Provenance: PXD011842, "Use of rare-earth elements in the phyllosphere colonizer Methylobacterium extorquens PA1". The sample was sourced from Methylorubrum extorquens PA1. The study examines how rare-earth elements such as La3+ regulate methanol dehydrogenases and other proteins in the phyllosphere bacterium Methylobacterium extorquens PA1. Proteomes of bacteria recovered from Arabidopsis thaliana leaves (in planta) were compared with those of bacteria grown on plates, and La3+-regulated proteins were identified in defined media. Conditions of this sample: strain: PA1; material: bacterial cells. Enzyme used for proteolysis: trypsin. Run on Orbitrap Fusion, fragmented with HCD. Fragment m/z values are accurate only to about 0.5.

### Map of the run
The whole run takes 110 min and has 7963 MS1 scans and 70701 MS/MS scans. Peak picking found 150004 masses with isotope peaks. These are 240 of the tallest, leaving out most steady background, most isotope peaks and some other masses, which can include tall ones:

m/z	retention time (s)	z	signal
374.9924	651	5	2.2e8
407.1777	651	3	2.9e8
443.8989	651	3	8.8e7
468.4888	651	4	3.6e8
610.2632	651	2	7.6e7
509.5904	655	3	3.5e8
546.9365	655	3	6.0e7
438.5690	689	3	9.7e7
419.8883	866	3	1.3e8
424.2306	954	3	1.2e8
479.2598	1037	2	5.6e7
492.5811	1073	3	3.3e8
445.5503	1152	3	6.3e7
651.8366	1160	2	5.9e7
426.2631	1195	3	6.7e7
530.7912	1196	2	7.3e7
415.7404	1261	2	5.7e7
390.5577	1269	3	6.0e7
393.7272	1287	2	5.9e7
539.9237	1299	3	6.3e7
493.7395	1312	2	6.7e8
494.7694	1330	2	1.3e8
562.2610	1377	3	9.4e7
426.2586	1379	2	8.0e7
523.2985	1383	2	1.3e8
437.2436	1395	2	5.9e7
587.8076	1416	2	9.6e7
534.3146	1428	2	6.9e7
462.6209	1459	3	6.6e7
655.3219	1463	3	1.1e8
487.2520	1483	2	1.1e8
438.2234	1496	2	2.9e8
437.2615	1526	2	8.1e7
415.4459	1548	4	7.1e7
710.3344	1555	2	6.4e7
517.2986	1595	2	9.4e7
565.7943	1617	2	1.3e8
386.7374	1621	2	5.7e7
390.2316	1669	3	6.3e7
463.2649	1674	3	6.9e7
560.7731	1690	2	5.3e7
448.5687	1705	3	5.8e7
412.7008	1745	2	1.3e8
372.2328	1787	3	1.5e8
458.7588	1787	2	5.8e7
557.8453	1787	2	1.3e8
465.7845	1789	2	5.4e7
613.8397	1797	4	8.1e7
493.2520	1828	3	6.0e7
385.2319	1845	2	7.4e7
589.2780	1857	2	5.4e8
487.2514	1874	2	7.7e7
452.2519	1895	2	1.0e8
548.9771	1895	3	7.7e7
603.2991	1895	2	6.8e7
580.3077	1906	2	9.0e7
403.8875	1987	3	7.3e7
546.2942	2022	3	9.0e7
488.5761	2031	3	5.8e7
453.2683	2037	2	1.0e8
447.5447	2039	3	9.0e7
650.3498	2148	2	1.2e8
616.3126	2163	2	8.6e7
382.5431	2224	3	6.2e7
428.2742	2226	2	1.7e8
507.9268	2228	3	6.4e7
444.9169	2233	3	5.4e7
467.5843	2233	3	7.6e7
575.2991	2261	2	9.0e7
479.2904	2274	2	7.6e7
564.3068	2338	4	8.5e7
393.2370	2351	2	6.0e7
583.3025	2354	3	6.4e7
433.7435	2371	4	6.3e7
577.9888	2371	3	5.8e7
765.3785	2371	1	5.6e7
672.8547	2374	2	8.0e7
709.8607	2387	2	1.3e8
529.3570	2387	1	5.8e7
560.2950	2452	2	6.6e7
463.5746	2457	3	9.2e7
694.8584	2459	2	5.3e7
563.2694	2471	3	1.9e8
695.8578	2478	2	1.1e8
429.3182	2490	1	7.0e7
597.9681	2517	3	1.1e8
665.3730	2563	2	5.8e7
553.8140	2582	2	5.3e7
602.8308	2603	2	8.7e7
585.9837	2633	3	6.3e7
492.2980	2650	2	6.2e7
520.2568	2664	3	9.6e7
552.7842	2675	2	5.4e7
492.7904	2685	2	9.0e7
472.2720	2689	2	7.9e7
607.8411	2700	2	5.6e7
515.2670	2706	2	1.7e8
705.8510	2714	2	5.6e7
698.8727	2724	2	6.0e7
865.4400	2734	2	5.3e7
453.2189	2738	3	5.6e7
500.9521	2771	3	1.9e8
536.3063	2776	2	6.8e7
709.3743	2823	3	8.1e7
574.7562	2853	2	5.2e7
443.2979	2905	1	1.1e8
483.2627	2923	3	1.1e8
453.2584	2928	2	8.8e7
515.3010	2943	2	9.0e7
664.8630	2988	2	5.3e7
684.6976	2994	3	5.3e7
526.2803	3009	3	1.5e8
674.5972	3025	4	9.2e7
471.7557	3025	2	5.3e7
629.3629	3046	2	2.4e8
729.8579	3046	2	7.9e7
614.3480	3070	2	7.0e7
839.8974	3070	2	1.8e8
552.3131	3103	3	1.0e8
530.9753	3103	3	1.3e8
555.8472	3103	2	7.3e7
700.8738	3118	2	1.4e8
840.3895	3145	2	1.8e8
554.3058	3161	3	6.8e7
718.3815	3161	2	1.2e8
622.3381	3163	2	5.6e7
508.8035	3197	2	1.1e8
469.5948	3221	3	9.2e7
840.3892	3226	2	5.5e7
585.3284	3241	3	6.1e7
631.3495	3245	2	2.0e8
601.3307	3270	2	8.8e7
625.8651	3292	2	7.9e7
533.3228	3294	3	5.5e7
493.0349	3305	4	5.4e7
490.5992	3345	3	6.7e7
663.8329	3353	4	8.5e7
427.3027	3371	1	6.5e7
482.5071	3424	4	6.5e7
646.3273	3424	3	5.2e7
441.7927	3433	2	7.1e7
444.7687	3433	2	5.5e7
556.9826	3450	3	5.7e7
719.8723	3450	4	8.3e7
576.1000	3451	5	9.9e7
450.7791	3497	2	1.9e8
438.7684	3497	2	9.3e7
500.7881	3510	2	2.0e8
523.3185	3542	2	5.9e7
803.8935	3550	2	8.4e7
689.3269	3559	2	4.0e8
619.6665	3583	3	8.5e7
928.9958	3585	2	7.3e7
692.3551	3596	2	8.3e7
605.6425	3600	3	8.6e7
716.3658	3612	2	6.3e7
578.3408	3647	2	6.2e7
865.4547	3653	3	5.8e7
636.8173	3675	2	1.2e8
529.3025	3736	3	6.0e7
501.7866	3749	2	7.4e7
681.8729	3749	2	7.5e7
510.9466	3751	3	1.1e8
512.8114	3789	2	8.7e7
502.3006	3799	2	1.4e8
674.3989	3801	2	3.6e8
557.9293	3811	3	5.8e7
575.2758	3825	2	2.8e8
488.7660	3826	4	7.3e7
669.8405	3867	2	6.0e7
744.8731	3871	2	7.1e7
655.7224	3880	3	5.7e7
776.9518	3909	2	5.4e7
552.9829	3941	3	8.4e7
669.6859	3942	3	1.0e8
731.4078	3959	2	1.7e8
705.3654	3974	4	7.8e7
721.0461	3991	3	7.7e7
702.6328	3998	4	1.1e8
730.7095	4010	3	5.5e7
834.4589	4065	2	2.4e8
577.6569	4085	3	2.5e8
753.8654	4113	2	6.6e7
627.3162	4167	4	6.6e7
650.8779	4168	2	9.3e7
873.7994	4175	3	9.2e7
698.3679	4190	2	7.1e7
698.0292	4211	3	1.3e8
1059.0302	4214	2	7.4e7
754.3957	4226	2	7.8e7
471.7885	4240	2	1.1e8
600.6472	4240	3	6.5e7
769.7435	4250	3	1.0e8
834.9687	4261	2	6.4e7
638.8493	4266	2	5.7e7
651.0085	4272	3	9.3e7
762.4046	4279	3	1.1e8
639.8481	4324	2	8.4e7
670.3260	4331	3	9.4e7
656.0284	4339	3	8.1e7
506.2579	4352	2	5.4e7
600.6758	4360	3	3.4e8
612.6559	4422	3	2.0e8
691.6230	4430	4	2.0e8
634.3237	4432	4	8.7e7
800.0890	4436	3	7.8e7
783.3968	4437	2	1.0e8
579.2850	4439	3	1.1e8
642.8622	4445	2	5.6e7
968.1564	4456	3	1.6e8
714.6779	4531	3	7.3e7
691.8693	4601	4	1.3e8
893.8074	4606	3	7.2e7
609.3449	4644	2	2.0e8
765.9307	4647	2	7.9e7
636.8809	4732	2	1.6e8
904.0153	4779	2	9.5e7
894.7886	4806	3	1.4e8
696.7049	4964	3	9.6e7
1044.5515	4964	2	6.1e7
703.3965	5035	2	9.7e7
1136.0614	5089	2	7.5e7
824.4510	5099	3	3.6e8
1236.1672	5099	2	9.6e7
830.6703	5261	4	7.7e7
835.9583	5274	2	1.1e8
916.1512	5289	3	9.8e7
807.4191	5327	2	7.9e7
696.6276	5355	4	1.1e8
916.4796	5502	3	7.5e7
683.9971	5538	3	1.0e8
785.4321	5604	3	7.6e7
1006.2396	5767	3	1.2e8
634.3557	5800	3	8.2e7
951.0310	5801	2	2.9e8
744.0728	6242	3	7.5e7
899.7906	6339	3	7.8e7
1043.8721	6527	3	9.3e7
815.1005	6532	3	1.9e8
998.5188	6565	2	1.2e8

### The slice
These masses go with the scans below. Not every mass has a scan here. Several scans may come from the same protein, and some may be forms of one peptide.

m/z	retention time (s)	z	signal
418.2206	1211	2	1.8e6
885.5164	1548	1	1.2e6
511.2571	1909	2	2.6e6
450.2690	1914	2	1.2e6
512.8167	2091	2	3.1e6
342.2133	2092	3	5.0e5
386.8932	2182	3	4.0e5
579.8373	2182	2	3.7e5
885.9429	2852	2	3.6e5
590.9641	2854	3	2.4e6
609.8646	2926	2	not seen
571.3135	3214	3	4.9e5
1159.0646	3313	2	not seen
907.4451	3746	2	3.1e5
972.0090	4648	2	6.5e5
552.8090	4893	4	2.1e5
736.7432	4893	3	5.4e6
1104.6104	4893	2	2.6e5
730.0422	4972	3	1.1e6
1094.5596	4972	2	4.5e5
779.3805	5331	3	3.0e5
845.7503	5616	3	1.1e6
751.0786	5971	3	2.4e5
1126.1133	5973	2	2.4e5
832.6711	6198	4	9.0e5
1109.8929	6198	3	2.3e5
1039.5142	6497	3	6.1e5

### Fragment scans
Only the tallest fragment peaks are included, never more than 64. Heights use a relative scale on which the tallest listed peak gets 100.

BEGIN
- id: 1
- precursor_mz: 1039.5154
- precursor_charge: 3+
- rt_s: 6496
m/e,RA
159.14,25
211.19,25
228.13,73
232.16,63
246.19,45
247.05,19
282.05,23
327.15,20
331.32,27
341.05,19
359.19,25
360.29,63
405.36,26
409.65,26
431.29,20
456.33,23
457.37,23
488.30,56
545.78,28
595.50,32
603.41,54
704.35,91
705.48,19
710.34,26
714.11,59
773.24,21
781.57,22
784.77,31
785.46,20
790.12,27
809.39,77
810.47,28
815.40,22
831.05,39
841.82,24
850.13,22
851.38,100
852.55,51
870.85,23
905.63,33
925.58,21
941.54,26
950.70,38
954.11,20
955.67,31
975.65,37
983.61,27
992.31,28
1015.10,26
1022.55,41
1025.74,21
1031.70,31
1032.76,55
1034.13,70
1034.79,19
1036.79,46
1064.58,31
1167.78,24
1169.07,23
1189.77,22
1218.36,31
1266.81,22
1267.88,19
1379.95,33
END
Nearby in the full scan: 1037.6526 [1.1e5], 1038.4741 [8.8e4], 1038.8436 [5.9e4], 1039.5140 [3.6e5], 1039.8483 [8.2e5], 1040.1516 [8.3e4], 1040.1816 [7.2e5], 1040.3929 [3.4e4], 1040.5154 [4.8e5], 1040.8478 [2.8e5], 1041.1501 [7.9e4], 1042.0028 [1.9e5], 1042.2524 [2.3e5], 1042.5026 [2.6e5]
Assigned peaks:
m/z 851.38: y8+
m/z 704.35: y7+
m/z 228.13: b3-H2O+
m/z 232.16: y2+
m/z 360.29: y3+
m/z 488.30: y5+
m/z 603.41: y6+
m/z 852.55: y8+ 13C
m/z 246.19: b3+
m/z 950.70: y9+
m/z 975.65: y18++
m/z 1379.95: y26++
m/z 1064.58: y10+
m/z 359.19: b4+
m/z 159.14: immonium W
m/z 1167.78: b12+
m/z 870.85: y16++
m/z 456.33: b5+
m/z 431.29: y4+
m/z 785.46: y14++
m/z 705.48: y7+ 13C
Best candidate: SSALPPGMQQAVPLAVFGDWNVFTN(+0.98)GAQGR
Estimated probability: 0.99
Source protein: Invasion associated locus b family protein (KEC54_18135, A0AAX3WA76, Methylorubrum extorquens)

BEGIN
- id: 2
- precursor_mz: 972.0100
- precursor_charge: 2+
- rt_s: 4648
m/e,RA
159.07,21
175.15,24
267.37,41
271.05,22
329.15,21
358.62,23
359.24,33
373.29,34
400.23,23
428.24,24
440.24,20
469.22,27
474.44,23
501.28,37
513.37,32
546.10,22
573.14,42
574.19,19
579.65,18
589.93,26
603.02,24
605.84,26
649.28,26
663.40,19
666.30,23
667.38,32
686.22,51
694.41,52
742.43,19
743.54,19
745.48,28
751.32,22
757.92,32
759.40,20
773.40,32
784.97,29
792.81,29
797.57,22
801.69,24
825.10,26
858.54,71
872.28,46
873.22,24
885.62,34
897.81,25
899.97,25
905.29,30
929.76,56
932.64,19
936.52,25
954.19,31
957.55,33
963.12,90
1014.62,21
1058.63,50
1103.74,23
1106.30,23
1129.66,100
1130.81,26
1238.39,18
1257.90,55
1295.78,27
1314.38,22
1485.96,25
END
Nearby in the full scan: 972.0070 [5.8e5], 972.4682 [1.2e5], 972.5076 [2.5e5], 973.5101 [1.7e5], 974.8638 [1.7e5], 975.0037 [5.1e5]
Assigned peaks:
m/z 1129.66: y11+
m/z 963.12: p-H2O++
m/z 858.54: y8+
m/z 929.76: y9+
m/z 1257.90: y12+
m/z 686.22: b7+ or y13++
m/z 1058.63: y10+
m/z 872.28: y17++
m/z 573.14: b6+
m/z 885.62: b9+
m/z 359.24: y3+
m/z 1130.81: y11+ 13C
m/z 1485.96: y14+
m/z 936.52: y18++
m/z 801.69: y7+
m/z 175.15: y1+
m/z 474.44: y4+
m/z 797.57: b8-NH3+
m/z 329.15: b4+
m/z 1014.62: b10+
m/z 440.24: b5-H2O+
m/z 574.19: b6+ 13C
Best candidate: AEAGEDLKAEAGTLLDLAR
Estimated probability: 0.99
Source protein: Chaperone protein HtpG (htpG, A9W1H7, Methylorubrum extorquens)

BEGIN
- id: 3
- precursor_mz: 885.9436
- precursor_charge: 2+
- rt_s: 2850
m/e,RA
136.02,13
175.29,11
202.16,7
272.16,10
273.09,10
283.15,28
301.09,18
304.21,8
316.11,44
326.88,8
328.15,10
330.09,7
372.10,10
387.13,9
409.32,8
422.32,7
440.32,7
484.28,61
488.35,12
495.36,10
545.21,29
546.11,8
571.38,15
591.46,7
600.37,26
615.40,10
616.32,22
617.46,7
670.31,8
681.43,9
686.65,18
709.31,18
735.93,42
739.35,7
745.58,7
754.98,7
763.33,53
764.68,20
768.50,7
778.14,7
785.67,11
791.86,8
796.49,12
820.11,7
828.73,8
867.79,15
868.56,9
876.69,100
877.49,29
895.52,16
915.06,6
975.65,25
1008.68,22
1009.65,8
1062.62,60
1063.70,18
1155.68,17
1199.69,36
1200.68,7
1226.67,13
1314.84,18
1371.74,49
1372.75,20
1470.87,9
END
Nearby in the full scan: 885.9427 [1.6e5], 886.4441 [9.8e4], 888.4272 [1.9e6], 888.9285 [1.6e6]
Assigned peaks:
m/z 1062.62: y10+
m/z 763.33: y7+
m/z 1371.74: y13+
m/z 735.93: y14++
m/z 1199.69: y11+
m/z 545.21: y5+
m/z 283.15: b4-H2O+
m/z 600.37: y11++
m/z 975.65: y9+
m/z 616.32: y6+
m/z 1008.68: b11+
m/z 1372.75: y13+ 13C
m/z 301.09: b4+
m/z 686.65: y13++
m/z 709.31: b8+
m/z 1314.84: y12+
m/z 1063.70: y10+ 13C
m/z 1155.68: b12+
m/z 895.52: b10+
m/z 1226.67: b13+
m/z 796.49: b9+
m/z 488.35: y4+
m/z 785.67: y15++
m/z 175.29: y1+
m/z 273.09: a4+
m/z 681.43: a8+
m/z 1470.87: y14+
m/z 546.11: y5+ 13C
m/z 304.21: y2+
m/z 1009.65: b11+ 13C
m/z 1200.68: y11+ 13C
m/z 202.16: b3+
m/z 440.32: b6-NH3+
m/z 820.11: y16-H2O++
m/z 591.46: y11-H2O++
m/z 768.50: a9+
m/z 745.58: y7-H2O+
m/z 617.46: y6+ 13C
Best candidate: GGSVVGDHSVIFAGPSER
Estimated probability: 0.99
Source protein: 4-hydroxy-tetrahydrodipicolinate reductase (dapB, A0A1S1P516, Methylorubrum extorquens)

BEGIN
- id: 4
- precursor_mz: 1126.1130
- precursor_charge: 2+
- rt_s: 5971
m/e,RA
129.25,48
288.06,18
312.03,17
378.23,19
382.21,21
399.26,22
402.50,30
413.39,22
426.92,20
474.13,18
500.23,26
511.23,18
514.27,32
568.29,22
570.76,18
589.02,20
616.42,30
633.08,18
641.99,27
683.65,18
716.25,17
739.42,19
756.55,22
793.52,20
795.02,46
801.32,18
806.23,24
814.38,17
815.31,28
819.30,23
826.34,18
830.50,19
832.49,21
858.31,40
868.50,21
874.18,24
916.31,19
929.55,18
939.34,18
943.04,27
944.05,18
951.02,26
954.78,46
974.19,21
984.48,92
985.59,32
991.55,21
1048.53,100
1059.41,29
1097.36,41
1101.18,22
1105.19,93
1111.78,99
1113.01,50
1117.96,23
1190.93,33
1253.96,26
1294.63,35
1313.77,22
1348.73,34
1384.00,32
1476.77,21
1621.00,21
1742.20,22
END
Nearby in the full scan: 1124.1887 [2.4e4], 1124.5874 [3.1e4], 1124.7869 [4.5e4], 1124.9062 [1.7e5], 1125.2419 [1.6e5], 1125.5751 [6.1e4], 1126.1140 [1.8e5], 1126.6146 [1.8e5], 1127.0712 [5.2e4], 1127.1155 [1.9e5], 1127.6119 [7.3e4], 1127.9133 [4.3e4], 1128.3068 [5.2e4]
Assigned peaks:
m/z 1048.53: y21++
m/z 1111.78: y11+
m/z 984.48: y20++
m/z 129.25: a1+
m/z 402.50: y4+
m/z 1253.96: y13+
m/z 568.29: b5+
m/z 382.21: b3+
m/z 1621.00: b16-NH3+
m/z 830.50: y8+
m/z 511.23: b4+
Best candidate: (+43.01)-LKPEGETAEAAPALDTLVAALK
Estimated probability: 0.70
Not ruled out: LK(+43.01)PEGETAEAAPALDTLVAALK (0.15)
The site of the modification is ambiguous.
Source protein: Chaperone protein HtpG (htpG, A9W1H7, Methylorubrum extorquens)

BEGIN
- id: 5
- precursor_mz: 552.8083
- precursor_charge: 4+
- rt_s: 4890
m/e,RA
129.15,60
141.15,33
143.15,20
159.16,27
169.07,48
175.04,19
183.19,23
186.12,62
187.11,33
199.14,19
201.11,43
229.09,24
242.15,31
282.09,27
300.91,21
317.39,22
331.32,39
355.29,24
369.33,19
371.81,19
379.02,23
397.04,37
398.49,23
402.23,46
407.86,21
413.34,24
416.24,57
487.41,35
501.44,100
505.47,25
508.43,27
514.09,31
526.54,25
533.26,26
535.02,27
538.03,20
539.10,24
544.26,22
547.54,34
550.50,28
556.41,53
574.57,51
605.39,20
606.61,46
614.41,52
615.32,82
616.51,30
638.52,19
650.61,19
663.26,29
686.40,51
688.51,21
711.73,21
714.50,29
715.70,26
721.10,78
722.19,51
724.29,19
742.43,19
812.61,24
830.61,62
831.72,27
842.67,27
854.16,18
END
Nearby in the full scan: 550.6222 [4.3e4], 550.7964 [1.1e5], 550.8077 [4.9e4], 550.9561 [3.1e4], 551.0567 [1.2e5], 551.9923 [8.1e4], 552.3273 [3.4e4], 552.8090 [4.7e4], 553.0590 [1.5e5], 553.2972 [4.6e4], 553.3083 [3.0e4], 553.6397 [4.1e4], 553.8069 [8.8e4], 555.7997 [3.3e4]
Assigned peaks:
m/z 501.44: y5+
m/z 830.61: y8+
m/z 129.15: y1-H2O+
m/z 556.41: y11++
m/z 614.41: y6+
m/z 402.23: y4+
m/z 331.32: y3+
m/z 514.09: b10++
m/z 242.15: b2+
m/z 842.67: y17++
m/z 831.72: y8+ 13C
m/z 812.61: y8-H2O+
Best candidate: LKPEGETAEAAPALDTLVAALK
Estimated probability: 0.99
Source protein: Chaperone protein HtpG (htpG, A9W1H7, Methylorubrum extorquens)

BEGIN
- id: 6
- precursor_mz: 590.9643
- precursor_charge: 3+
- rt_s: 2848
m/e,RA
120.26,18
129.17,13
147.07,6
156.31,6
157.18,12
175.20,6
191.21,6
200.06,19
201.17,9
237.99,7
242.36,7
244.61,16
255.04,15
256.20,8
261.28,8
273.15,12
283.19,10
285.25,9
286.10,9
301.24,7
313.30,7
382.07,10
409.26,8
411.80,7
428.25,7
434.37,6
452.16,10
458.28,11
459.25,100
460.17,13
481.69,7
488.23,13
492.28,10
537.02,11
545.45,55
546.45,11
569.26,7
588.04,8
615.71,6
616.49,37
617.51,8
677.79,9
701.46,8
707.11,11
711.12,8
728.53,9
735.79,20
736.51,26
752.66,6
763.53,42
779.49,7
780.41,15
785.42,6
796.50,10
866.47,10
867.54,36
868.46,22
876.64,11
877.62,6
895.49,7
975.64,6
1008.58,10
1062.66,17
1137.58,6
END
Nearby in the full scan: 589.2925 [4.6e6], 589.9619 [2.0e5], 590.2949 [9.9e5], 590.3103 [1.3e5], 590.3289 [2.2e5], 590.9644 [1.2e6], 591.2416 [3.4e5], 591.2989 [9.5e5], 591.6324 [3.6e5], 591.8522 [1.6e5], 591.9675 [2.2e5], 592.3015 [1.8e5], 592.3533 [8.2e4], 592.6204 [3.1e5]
The same neutral mass as scan 3, at another charge and at about the same time. The peaks in common include scan 3's b11+, y1+, y5+, y6+, y7+, y9+, y10+ and y15++.
Assigned peaks:
m/z 545.45: y5+
m/z 763.53: y7+
m/z 616.49: y6+
m/z 120.26: immonium F
m/z 1062.66: y10+
m/z 488.23: y9++ or y4+
m/z 157.18: y1-H2O+
m/z 876.64: y8+
m/z 546.45: y5+ 13C
m/z 458.28: y13+++
m/z 283.19: b4-H2O+
m/z 796.50: b9+
m/z 1008.58: b11+
m/z 617.51: y6+ 13C
m/z 301.24: b4+
m/z 895.49: b10+
m/z 785.42: y15++
m/z 175.20: y1+
m/z 975.64: y9+
Best candidate: GGSVVGDHSVIFAGPSER
Estimated probability: 0.99
Source protein: 4-hydroxy-tetrahydrodipicolinate reductase (dapB, A0A1S1P516, Methylorubrum extorquens)

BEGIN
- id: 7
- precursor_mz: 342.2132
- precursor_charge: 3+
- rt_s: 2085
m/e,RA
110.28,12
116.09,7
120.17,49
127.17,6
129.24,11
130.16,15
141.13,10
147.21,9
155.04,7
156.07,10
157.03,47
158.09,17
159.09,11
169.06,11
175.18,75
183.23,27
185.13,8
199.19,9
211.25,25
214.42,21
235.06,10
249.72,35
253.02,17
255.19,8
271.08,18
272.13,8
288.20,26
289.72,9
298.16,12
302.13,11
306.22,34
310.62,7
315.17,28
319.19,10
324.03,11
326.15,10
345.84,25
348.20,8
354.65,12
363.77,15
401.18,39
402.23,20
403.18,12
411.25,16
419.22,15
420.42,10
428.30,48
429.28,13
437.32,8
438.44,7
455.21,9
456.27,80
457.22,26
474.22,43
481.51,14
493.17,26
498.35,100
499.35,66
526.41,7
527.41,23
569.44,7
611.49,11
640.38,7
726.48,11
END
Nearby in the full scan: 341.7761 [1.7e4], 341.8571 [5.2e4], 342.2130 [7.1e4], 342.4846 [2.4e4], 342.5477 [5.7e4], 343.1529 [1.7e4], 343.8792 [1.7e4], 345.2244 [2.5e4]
Assigned peaks:
m/z 498.35: y4+
m/z 456.27: b4+
m/z 175.18: y1+
m/z 157.03: y1-H2O+
m/z 401.18: y3+
m/z 249.72: y4++
m/z 315.17: a3+
m/z 288.20: y2+
m/z 457.22: b4+ 13C
m/z 326.15: b3-NH3+
m/z 569.44: y5+
Best candidate: RGEIAPLLR
Estimated probability: 0.99
Source protein: Chaperone protein HtpG (htpG, A9W1H7, Methylorubrum extorquens)

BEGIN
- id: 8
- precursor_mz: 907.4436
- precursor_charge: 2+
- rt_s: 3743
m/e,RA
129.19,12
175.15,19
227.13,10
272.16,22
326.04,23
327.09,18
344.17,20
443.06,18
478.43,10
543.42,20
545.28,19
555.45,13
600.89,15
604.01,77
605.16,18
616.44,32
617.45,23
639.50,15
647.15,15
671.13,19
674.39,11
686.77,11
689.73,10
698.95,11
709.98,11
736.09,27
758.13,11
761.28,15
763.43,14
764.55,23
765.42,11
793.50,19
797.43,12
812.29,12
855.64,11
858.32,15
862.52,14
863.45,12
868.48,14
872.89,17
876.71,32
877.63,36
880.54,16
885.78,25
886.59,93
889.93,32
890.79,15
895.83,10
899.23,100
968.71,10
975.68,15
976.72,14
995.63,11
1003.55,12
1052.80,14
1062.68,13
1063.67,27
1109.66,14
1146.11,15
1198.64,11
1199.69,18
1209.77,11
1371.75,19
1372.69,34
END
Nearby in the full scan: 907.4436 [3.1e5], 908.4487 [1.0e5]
Compared with scan 3, this peptide measures about 43.00 Da heavier. Shared peaks include scan 3's y5+, y6+, y7+, y9+, y10+, y11+, y13+ and y14++. Shifted by that mass: scan 3's b4+ to 344.17, b12+ to 1198.64.
Assigned peaks:
m/z 876.71: y8+
m/z 616.44: y6+
m/z 736.09: y14++
m/z 344.17: b4+
m/z 1371.75: y13+
m/z 545.28: y5+
m/z 175.15: y1+
m/z 1199.69: y11+
m/z 443.06: b5+
m/z 975.68: y9+
m/z 763.43: y7+
m/z 1062.68: y10+
m/z 1198.64: b12+
m/z 227.13: b3-H2O+
Best candidate: (+43.01)-GGSVVGDHSVIFAGPSER
Estimated probability: 0.85
Source protein: 4-hydroxy-tetrahydrodipicolinate reductase (dapB, A0A1S1P516, Methylorubrum extorquens)

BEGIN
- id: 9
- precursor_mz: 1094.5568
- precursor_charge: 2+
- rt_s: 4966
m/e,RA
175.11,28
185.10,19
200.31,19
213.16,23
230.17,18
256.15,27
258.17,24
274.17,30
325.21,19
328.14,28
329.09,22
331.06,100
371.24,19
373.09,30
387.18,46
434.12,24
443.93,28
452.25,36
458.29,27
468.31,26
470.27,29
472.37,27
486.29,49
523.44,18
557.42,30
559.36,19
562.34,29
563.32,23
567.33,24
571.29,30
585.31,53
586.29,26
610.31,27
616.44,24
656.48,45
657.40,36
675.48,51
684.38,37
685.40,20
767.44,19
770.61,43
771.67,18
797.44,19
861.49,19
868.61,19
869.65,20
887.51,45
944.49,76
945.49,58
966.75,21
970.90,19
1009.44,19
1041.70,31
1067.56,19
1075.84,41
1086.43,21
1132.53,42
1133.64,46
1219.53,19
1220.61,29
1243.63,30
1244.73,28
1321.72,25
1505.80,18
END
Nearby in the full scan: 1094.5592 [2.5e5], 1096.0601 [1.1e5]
Assigned peaks:
m/z 944.49: y8+
m/z 945.49: y8+ 13C
m/z 585.31: b6+
m/z 675.48: y5+
m/z 486.29: b5+
m/z 887.51: y7+
m/z 1132.53: y10+
m/z 684.38: b7+
m/z 557.42: a6+
m/z 562.34: y4+
m/z 175.11: y1+
m/z 328.14: b3+
m/z 1244.73: b13+
m/z 610.31: y11++
m/z 458.29: a5+
m/z 468.31: b5-H2O+
m/z 586.29: b6+ 13C
m/z 434.12: y3+
m/z 567.33: b6-H2O+
m/z 213.16: b2+
m/z 685.40: b7+ 13C
m/z 185.10: a2+
m/z 868.61: b9+
m/z 1219.53: y11+
m/z 797.44: b8+
Best candidate: LVDSAVVLATSGMGPDLQMQR
Estimated probability: 0.99
Source protein: Chaperone protein HtpG (htpG, A9W1H7, Methylorubrum extorquens)

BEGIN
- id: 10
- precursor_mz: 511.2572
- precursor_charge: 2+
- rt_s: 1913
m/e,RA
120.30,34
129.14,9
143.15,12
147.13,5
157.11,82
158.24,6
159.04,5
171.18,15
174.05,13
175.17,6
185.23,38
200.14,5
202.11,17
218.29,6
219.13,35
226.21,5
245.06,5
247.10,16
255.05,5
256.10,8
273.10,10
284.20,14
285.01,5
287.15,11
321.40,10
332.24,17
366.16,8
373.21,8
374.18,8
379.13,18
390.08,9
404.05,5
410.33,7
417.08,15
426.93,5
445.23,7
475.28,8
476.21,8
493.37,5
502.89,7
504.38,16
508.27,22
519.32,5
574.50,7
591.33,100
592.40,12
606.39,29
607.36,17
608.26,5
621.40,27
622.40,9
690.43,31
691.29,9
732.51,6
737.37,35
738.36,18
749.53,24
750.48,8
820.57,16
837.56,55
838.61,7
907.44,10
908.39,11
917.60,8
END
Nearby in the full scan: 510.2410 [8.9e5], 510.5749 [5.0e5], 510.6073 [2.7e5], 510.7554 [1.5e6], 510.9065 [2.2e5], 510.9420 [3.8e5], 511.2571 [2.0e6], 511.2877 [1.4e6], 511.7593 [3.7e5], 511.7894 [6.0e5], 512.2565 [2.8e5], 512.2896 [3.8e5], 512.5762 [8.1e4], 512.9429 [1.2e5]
Assigned peaks:
m/z 157.11: y1-H2O+
m/z 185.23: b2-NH3+
m/z 120.30: immonium F
m/z 621.40: y5+
m/z 749.53: y6+
m/z 508.27: y4+
m/z 379.13: y3+
m/z 202.11: b2+
m/z 820.57: y7+
m/z 174.05: a2+
m/z 907.44: y8+
m/z 273.10: b3+
m/z 622.40: y5+ 13C
m/z 256.10: b3-NH3+
m/z 750.48: y6+ 13C
m/z 373.21: a4+
m/z 732.51: y6-NH3+
m/z 245.06: a3+
Best candidate: NSAQLEGFR
Estimated probability: 0.98
Source protein: Chaperone protein HtpG (htpG, A9W1H7, Methylorubrum extorquens)

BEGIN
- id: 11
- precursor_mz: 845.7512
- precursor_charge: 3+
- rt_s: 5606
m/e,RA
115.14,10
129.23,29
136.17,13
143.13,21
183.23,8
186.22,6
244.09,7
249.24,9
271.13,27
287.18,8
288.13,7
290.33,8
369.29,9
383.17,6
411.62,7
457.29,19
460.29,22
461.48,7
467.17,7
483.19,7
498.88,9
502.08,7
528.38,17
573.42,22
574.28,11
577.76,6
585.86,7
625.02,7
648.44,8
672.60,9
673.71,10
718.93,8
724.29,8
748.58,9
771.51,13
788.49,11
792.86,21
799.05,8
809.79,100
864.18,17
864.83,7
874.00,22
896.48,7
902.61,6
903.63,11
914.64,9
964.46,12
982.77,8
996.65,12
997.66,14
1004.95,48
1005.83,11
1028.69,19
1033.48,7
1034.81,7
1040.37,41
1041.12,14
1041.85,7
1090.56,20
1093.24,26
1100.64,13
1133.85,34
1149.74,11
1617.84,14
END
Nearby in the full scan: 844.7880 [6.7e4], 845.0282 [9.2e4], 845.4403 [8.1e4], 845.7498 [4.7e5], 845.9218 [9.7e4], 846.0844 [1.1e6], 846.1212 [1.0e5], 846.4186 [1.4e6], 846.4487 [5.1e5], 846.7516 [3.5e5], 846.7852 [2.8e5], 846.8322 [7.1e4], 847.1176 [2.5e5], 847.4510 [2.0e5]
Assigned peaks:
m/z 809.79: y15++
m/z 1004.95: y18++
m/z 1040.37: y19++
m/z 271.13: b3+
m/z 573.42: y5+
m/z 460.29: y4+
m/z 143.13: b2+
m/z 1090.56: y10+
m/z 457.29: b4+
m/z 528.38: b5+
m/z 1617.84: y15+
m/z 136.17: immonium Y
m/z 574.28: y5+ 13C
m/z 115.14: a2+
m/z 672.60: y6+
m/z 287.18: y5++
m/z 290.33: y2+
m/z 461.48: y4+ 13C
m/z 1033.48: y9+
m/z 902.61: y8+
Best candidate: AAQWAFDKPPGLYGMDDVLGLRD
Estimated probability: 0.99
Source protein: 4-hydroxy-tetrahydrodipicolinate reductase (dapB, A0A1S1P516, Methylorubrum extorquens)

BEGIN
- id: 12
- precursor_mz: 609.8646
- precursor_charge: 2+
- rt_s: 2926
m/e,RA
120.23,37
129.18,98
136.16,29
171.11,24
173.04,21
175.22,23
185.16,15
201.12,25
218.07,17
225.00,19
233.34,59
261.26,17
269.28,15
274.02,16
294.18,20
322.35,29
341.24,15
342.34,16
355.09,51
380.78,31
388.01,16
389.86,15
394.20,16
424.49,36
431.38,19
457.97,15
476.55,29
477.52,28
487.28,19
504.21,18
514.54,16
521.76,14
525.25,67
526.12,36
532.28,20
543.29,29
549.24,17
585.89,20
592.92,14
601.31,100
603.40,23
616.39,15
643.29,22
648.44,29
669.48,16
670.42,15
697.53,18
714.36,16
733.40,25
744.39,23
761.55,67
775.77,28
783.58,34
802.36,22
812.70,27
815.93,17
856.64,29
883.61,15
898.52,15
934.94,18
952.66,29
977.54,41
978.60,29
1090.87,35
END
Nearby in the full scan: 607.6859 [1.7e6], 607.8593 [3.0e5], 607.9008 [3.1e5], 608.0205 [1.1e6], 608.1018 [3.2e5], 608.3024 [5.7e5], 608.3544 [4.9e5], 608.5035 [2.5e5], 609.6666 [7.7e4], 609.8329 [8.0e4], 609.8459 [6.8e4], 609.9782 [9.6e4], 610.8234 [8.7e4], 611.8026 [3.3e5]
Assigned peaks:
m/z 601.31: p-H2O++
m/z 761.55: y6+
m/z 977.54: y8+
m/z 120.23: immonium F
m/z 1090.87: y9+
m/z 978.60: y8+ 13C
m/z 322.35: y2+
m/z 648.44: y5+
m/z 175.22: y1+
m/z 532.28: y4-NH3+
m/z 549.24: y4+
Best candidate: KLSEIVVQFR
Estimated probability: 0.99
Source protein: Glucose-6-phosphate 1-dehydrogenase (zwf, A0AAX3WGV1, Methylorubrum extorquens)

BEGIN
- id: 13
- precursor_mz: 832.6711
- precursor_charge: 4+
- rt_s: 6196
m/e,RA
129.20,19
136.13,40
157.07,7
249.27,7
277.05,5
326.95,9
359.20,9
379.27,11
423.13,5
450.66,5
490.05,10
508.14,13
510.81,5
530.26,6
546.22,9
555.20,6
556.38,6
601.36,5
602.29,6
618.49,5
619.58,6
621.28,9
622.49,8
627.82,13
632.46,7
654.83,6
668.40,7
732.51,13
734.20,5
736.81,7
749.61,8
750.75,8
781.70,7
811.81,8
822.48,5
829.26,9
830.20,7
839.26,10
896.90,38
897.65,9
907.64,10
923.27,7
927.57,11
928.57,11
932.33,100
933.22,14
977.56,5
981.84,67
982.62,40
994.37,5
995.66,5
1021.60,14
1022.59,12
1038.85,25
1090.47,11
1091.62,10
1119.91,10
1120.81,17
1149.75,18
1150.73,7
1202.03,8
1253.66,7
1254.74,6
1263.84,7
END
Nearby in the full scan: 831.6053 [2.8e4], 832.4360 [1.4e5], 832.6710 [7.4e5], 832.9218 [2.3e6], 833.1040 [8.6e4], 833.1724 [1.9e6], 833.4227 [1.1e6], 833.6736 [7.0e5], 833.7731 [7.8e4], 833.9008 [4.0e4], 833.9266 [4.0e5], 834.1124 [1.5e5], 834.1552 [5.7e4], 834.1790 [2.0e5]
Against scan 10, the neutral mass is about 2306.16 Da heavier. Recurring here: scan 10's y3+, y4+, y5+, y6+ and y8+.
Assigned peaks:
m/z 932.33: y17++
m/z 981.84: y18++
m/z 136.13: immonium Y
m/z 896.90: y16++
m/z 1149.75: y10+
m/z 1021.60: y9+
m/z 508.14: y4+
m/z 379.27: y3+
m/z 1090.47: b9+ or b19++
m/z 927.57: b8+
m/z 839.26: y15++
m/z 907.64: y8+
m/z 1119.91: y20++
m/z 621.28: y5+
m/z 546.22: b9++
m/z 749.61: y6+
m/z 781.70: y14++
m/z 1150.73: y10+ 13C
m/z 1253.66: b10+
Best candidate: MKPEQEAIYYLVADDVEALKNSAQLEGFR
Estimated probability: 0.99
Source protein: Chaperone protein HtpG (htpG, A9W1H7, Methylorubrum extorquens)

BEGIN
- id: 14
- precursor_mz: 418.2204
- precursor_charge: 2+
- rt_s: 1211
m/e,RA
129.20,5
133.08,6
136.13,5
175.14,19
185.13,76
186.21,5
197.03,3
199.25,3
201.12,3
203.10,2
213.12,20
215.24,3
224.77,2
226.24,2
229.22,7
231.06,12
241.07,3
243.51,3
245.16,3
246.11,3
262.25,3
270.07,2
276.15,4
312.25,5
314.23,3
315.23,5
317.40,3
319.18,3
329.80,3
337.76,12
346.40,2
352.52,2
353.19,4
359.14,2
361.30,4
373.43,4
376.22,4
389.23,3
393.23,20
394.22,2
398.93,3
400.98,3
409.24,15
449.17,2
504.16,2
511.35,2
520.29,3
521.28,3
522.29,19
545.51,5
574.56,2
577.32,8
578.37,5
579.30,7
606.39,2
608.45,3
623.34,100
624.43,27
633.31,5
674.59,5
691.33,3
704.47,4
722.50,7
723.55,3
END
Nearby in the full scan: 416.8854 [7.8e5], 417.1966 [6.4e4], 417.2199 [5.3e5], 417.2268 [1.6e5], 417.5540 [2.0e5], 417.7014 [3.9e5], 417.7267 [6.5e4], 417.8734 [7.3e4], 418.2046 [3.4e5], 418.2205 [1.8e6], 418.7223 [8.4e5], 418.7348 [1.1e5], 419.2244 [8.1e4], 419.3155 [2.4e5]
Assigned peaks:
m/z 623.34: y5+
m/z 185.13: a2+
m/z 624.43: y5+ 13C
m/z 213.12: b2+
m/z 393.23: y3+
m/z 175.14: y1+
m/z 522.29: y4+
m/z 409.24: p-H2O++
m/z 704.47: y6-H2O+
m/z 376.22: y3-NH3+
m/z 262.25: y2+
m/z 245.16: y2-NH3+
m/z 314.23: b3+
m/z 394.22: y3+ 13C
Best candidate: IVTEMSR
Estimated probability: 0.99
Source protein: Invasion associated locus b family protein (KEC54_18135, A0AAX3WA76, Methylorubrum extorquens)

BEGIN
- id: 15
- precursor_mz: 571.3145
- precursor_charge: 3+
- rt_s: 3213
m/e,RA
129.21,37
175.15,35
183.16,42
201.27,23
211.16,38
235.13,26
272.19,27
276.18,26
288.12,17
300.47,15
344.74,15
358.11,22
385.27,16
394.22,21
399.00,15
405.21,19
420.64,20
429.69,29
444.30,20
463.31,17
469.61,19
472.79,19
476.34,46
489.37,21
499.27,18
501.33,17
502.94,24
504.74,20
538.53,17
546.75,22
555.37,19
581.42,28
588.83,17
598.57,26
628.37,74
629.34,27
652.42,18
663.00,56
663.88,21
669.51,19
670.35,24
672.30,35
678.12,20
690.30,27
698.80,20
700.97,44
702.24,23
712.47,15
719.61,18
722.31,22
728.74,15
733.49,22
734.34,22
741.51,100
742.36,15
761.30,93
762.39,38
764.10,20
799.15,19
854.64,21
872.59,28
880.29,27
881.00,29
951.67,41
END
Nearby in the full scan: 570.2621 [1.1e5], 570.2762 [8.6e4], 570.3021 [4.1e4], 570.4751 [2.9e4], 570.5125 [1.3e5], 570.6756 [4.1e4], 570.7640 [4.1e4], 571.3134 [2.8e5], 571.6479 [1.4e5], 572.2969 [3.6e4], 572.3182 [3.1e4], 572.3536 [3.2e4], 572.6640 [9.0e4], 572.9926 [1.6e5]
Assigned peaks:
m/z 741.51: y6+
m/z 761.30: b9+
m/z 628.37: y5+
m/z 476.34: y8++
m/z 951.67: y8+
m/z 762.39: b9+ 13C
m/z 129.21: b2+
m/z 175.15: y1+
m/z 429.69: b10++
m/z 690.30: b8+
m/z 629.34: y5+ 13C
m/z 272.19: y2+
m/z 854.64: y7+
m/z 489.37: b5+
m/z 555.37: y10++
m/z 499.27: y4+
m/z 742.36: y6+ 13C
Best candidate: AGRGFGGSAPILEINPR
Estimated probability: 0.99
Source protein: Chaperone protein HtpG (htpG, A9W1H7, Methylorubrum extorquens)

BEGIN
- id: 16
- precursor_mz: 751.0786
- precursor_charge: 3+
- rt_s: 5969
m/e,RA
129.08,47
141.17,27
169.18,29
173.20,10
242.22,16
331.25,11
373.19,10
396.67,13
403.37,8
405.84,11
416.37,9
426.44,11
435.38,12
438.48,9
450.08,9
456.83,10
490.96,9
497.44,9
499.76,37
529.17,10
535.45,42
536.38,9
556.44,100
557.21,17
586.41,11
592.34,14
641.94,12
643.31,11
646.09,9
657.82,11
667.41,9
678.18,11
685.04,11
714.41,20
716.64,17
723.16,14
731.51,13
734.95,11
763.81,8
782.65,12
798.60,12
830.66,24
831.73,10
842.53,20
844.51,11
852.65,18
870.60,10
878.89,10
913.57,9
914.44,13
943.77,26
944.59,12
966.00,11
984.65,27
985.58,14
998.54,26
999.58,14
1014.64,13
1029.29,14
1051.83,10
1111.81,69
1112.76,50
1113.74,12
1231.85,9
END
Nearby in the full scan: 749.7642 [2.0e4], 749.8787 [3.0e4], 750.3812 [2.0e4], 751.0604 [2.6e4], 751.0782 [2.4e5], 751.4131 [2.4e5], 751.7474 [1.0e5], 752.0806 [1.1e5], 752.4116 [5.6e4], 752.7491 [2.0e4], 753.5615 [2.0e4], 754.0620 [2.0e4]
Compared with scan 5, this peptide measures about 43.01 Da heavier. Shared peaks include scan 5's y3+, y8+, y11++ and y17++. Moved by the same mass, divided by the ion's charge: that scan's b10++ to 535.45.
Assigned peaks:
m/z 556.44: y11++
m/z 1111.81: y11+
m/z 1112.76: y11+ 13C
m/z 129.08: a1+ or y1-H2O+
m/z 535.45: b10++
m/z 499.76: b9++
m/z 943.77: y9+
m/z 998.54: b9+
m/z 830.66: y8+
m/z 842.53: y17++
m/z 999.58: b9+ 13C
m/z 592.34: y12++
m/z 1014.64: y10+
m/z 798.60: b7+
m/z 435.38: b8++
m/z 944.59: y9+ 13C
m/z 331.25: y3+
m/z 831.73: y8+ 13C
m/z 646.09: b13-H2O++
Best candidate: (+43.01)-LKPEGETAEAAPALDTLVAALK
Estimated probability: 0.85
Source protein: Chaperone protein HtpG (htpG, A9W1H7, Methylorubrum extorquens)

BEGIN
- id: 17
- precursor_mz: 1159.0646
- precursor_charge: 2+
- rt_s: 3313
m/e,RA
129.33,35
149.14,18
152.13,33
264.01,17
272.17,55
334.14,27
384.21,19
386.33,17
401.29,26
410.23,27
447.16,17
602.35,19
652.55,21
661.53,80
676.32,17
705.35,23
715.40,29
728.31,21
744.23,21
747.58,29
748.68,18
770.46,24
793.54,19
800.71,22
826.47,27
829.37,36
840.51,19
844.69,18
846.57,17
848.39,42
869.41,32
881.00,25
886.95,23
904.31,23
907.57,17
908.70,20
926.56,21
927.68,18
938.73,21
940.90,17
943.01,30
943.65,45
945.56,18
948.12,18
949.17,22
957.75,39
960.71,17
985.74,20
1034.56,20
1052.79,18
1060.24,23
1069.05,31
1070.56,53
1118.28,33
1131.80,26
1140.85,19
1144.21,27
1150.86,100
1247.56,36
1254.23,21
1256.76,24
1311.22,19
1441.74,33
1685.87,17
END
Assigned peaks:
m/z 272.17: y2+
m/z 1070.56: y9+
m/z 829.37: y7+
m/z 1247.56: b11+
m/z 1441.74: y12+
m/z 943.01: y16++
m/z 715.40: y6+
m/z 747.58: b7+
m/z 334.14: b3+
m/z 401.29: y3+
m/z 1256.76: y10+
m/z 384.21: y3-NH3+
m/z 748.68: b7+ 13C
m/z 907.57: y15++
m/z 1685.87: y14+
Best candidate: YGLVAKDENAWIQNQADEPR
Estimated probability: 0.99
Source protein: Invasion associated locus b family protein (KEC54_18135, A0AAX3WA76, Methylorubrum extorquens)

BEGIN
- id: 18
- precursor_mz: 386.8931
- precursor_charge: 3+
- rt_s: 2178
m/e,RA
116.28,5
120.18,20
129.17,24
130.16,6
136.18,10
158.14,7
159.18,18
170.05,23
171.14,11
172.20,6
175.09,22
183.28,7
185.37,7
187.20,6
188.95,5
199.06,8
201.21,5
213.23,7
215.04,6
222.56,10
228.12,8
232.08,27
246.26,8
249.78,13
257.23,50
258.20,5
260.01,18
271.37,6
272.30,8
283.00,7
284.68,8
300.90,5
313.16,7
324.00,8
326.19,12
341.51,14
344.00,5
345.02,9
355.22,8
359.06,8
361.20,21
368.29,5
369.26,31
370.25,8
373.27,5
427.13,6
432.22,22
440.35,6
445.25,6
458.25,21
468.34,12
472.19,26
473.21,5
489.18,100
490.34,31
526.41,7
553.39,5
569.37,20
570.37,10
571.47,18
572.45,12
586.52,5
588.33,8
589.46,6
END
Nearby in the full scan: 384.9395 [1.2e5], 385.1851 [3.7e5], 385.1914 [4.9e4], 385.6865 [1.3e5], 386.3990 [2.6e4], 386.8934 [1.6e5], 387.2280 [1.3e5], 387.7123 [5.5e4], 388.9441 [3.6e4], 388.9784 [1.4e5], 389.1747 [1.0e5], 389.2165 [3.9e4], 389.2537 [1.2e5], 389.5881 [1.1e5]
Assigned peaks:
m/z 489.18: y5+
m/z 490.34: y5+ 13C
m/z 232.08: y2+
m/z 472.19: b4+ or y5-NH3+
m/z 432.22: y4+
m/z 175.09: y1+
m/z 361.20: y3+
m/z 571.47: b5+
m/z 260.01: b2+
m/z 588.33: y6+
m/z 215.04: y2-NH3+
m/z 373.27: b3+
Best candidate: MKLVVVGAEGR
Estimated probability: 0.99
Source protein: 4-hydroxy-tetrahydrodipicolinate reductase (dapB, A0A1S1P516, Methylorubrum extorquens)

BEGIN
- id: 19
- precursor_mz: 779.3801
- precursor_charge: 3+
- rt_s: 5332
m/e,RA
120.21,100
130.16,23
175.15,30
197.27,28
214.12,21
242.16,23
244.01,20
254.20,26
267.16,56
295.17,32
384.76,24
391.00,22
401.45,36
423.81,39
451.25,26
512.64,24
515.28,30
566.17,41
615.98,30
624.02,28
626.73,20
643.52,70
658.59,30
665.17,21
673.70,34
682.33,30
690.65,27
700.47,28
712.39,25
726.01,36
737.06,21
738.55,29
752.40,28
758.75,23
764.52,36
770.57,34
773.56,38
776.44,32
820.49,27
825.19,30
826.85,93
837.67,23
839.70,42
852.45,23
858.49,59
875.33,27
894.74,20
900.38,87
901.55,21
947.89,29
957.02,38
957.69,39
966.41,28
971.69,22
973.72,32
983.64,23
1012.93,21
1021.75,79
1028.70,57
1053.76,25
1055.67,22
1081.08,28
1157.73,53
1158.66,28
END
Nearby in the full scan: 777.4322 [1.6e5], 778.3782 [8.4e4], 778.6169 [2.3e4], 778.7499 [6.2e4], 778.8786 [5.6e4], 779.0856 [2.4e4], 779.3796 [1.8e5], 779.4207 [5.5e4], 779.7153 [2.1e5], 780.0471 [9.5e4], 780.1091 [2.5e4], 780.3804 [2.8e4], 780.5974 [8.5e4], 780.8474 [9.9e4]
Assigned peaks:
m/z 120.21: immonium F
m/z 826.85: y14++
m/z 900.38: y15++
m/z 1021.75: y17++
m/z 643.52: y10++
m/z 858.49: y6+
m/z 1028.70: y8+
m/z 267.16: a2+
m/z 1157.73: y9+
m/z 566.17: y4+
m/z 957.02: y16++
m/z 773.56: p-H2O+++
m/z 295.17: b2+
m/z 175.15: y1+
m/z 1158.66: y9+ 13C
m/z 451.25: y3+
m/z 971.69: y7+
Best candidate: FFENFGPVLKEGIYEDFER
Estimated probability: 0.99
Source protein: Chaperone protein HtpG (htpG, A9W1H7, Methylorubrum extorquens)

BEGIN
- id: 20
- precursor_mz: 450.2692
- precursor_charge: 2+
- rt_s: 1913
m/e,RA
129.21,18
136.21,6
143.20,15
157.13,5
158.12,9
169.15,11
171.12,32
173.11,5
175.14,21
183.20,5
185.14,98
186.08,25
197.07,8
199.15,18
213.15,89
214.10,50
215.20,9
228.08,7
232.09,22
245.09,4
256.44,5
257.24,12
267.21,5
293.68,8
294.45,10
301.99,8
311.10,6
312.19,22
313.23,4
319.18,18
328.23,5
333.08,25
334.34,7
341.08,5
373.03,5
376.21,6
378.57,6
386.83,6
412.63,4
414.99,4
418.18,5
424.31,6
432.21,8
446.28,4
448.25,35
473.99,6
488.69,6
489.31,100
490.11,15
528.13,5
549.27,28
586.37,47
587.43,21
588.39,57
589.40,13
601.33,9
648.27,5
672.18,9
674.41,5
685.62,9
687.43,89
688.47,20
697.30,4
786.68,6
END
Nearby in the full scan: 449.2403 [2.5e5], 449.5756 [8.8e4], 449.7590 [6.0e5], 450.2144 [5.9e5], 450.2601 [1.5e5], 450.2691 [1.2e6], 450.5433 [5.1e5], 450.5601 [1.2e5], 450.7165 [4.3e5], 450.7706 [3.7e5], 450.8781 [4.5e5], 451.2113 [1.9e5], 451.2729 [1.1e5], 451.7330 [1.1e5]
Compared with scan 18, this peptide measures about 259.13 Da lighter. Recurring here: scan 18's y1+, y2+, y4+, y5+ and y6+. Shifted by that mass: scan 18's b5+ to 312.19 (b3+ here).
Assigned peaks:
m/z 489.31: y5+
m/z 185.14: a2+
m/z 213.15: b2+
m/z 687.43: y7+
m/z 588.39: y6+
m/z 232.09: y2+
m/z 312.19: b3+
m/z 175.14: y1+
m/z 688.47: y7+ 13C
m/z 490.11: y5+ 13C
m/z 589.40: y6+ 13C
m/z 158.12: y1-NH3+
m/z 432.21: y4+
m/z 157.13: y1-H2O+
Best candidate: LVVVGAEGR
Estimated probability: 0.99
Source protein: 4-hydroxy-tetrahydrodipicolinate reductase (dapB, A0A1S1P516, Methylorubrum extorquens)

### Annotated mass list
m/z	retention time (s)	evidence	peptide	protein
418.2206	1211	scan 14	IVTEMSR	Invasion associated locus b family protein (A0AAX3WA76)
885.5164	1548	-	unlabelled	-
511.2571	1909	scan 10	NSAQLEGFR	htpG
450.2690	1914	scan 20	LVVVGAEGR	dapB
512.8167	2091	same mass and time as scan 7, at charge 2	RGEIAPLLR	htpG
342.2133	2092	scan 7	RGEIAPLLR	htpG
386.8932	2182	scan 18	MKLVVVGAEGR	dapB
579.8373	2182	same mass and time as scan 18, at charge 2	MKLVVVGAEGR	dapB
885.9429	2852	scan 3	GGSVVGDHSVIFAGPSER	dapB
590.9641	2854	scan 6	GGSVVGDHSVIFAGPSER	dapB
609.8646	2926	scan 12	KLSEIVVQFR	zwf
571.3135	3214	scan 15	AGRGFGGSAPILEINPR	htpG
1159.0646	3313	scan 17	YGLVAKDENAWIQNQADEPR	Invasion associated locus b family protein (A0AAX3WA76)
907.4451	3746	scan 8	(+43.01)-GGSVVGDHSVIFAGPSER	dapB
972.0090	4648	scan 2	AEAGEDLKAEAGTLLDLAR	htpG
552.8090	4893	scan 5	LKPEGETAEAAPALDTLVAALK	htpG
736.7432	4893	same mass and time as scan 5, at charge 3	LKPEGETAEAAPALDTLVAALK	htpG
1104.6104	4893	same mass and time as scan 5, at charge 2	LKPEGETAEAAPALDTLVAALK	htpG
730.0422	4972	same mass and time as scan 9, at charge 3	LVDSAVVLATSGMGPDLQMQR	htpG
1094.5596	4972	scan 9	LVDSAVVLATSGMGPDLQMQR	htpG
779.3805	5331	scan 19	FFENFGPVLKEGIYEDFER	htpG
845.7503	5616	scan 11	AAQWAFDKPPGLYGMDDVLGLRD	dapB
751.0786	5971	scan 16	(+43.01)-LKPEGETAEAAPALDTLVAALK	htpG
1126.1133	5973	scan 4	(+43.01)-LKPEGETAEAAPALDTLVAALK (site uncertain)	htpG
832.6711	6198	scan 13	MKPEQEAIYYLVADDVEALKNSAQLEGFR	htpG
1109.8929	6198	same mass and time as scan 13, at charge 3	MKPEQEAIYYLVADDVEALKNSAQLEGFR	htpG
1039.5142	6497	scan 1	SSALPPGMQQAVPLAVFGDWNVFTN(+0.98)GAQGR	Invasion associated locus b family protein (A0AAX3WA76)

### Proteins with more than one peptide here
- Scans 1, 14 and 17: 3 peptides of Invasion associated locus b family protein (KEC54_18135, A0AAX3WA76, Methylorubrum extorquens). These scans cover residues 62-91 and 164-190 of its 227 residues.
- Scans 2, 4, 5, 7, 9, 10, 13, 15, 16 and 19: 8 peptides of Chaperone protein HtpG (htpG, A9W1H7, Methylorubrum extorquens). These scans cover residues 371-398, 417-445, 487-508, 524-544, 549-565 and 576-594 of its 626 residues.
- Scans 3, 6, 8, 11, 18 and 20: 4 peptides of 4-hydroxy-tetrahydrodipicolinate reductase (dapB, A0A1S1P516, Methylorubrum extorquens). These scans cover residues 1-11, 208-225 and 245-267 of its 267 residues.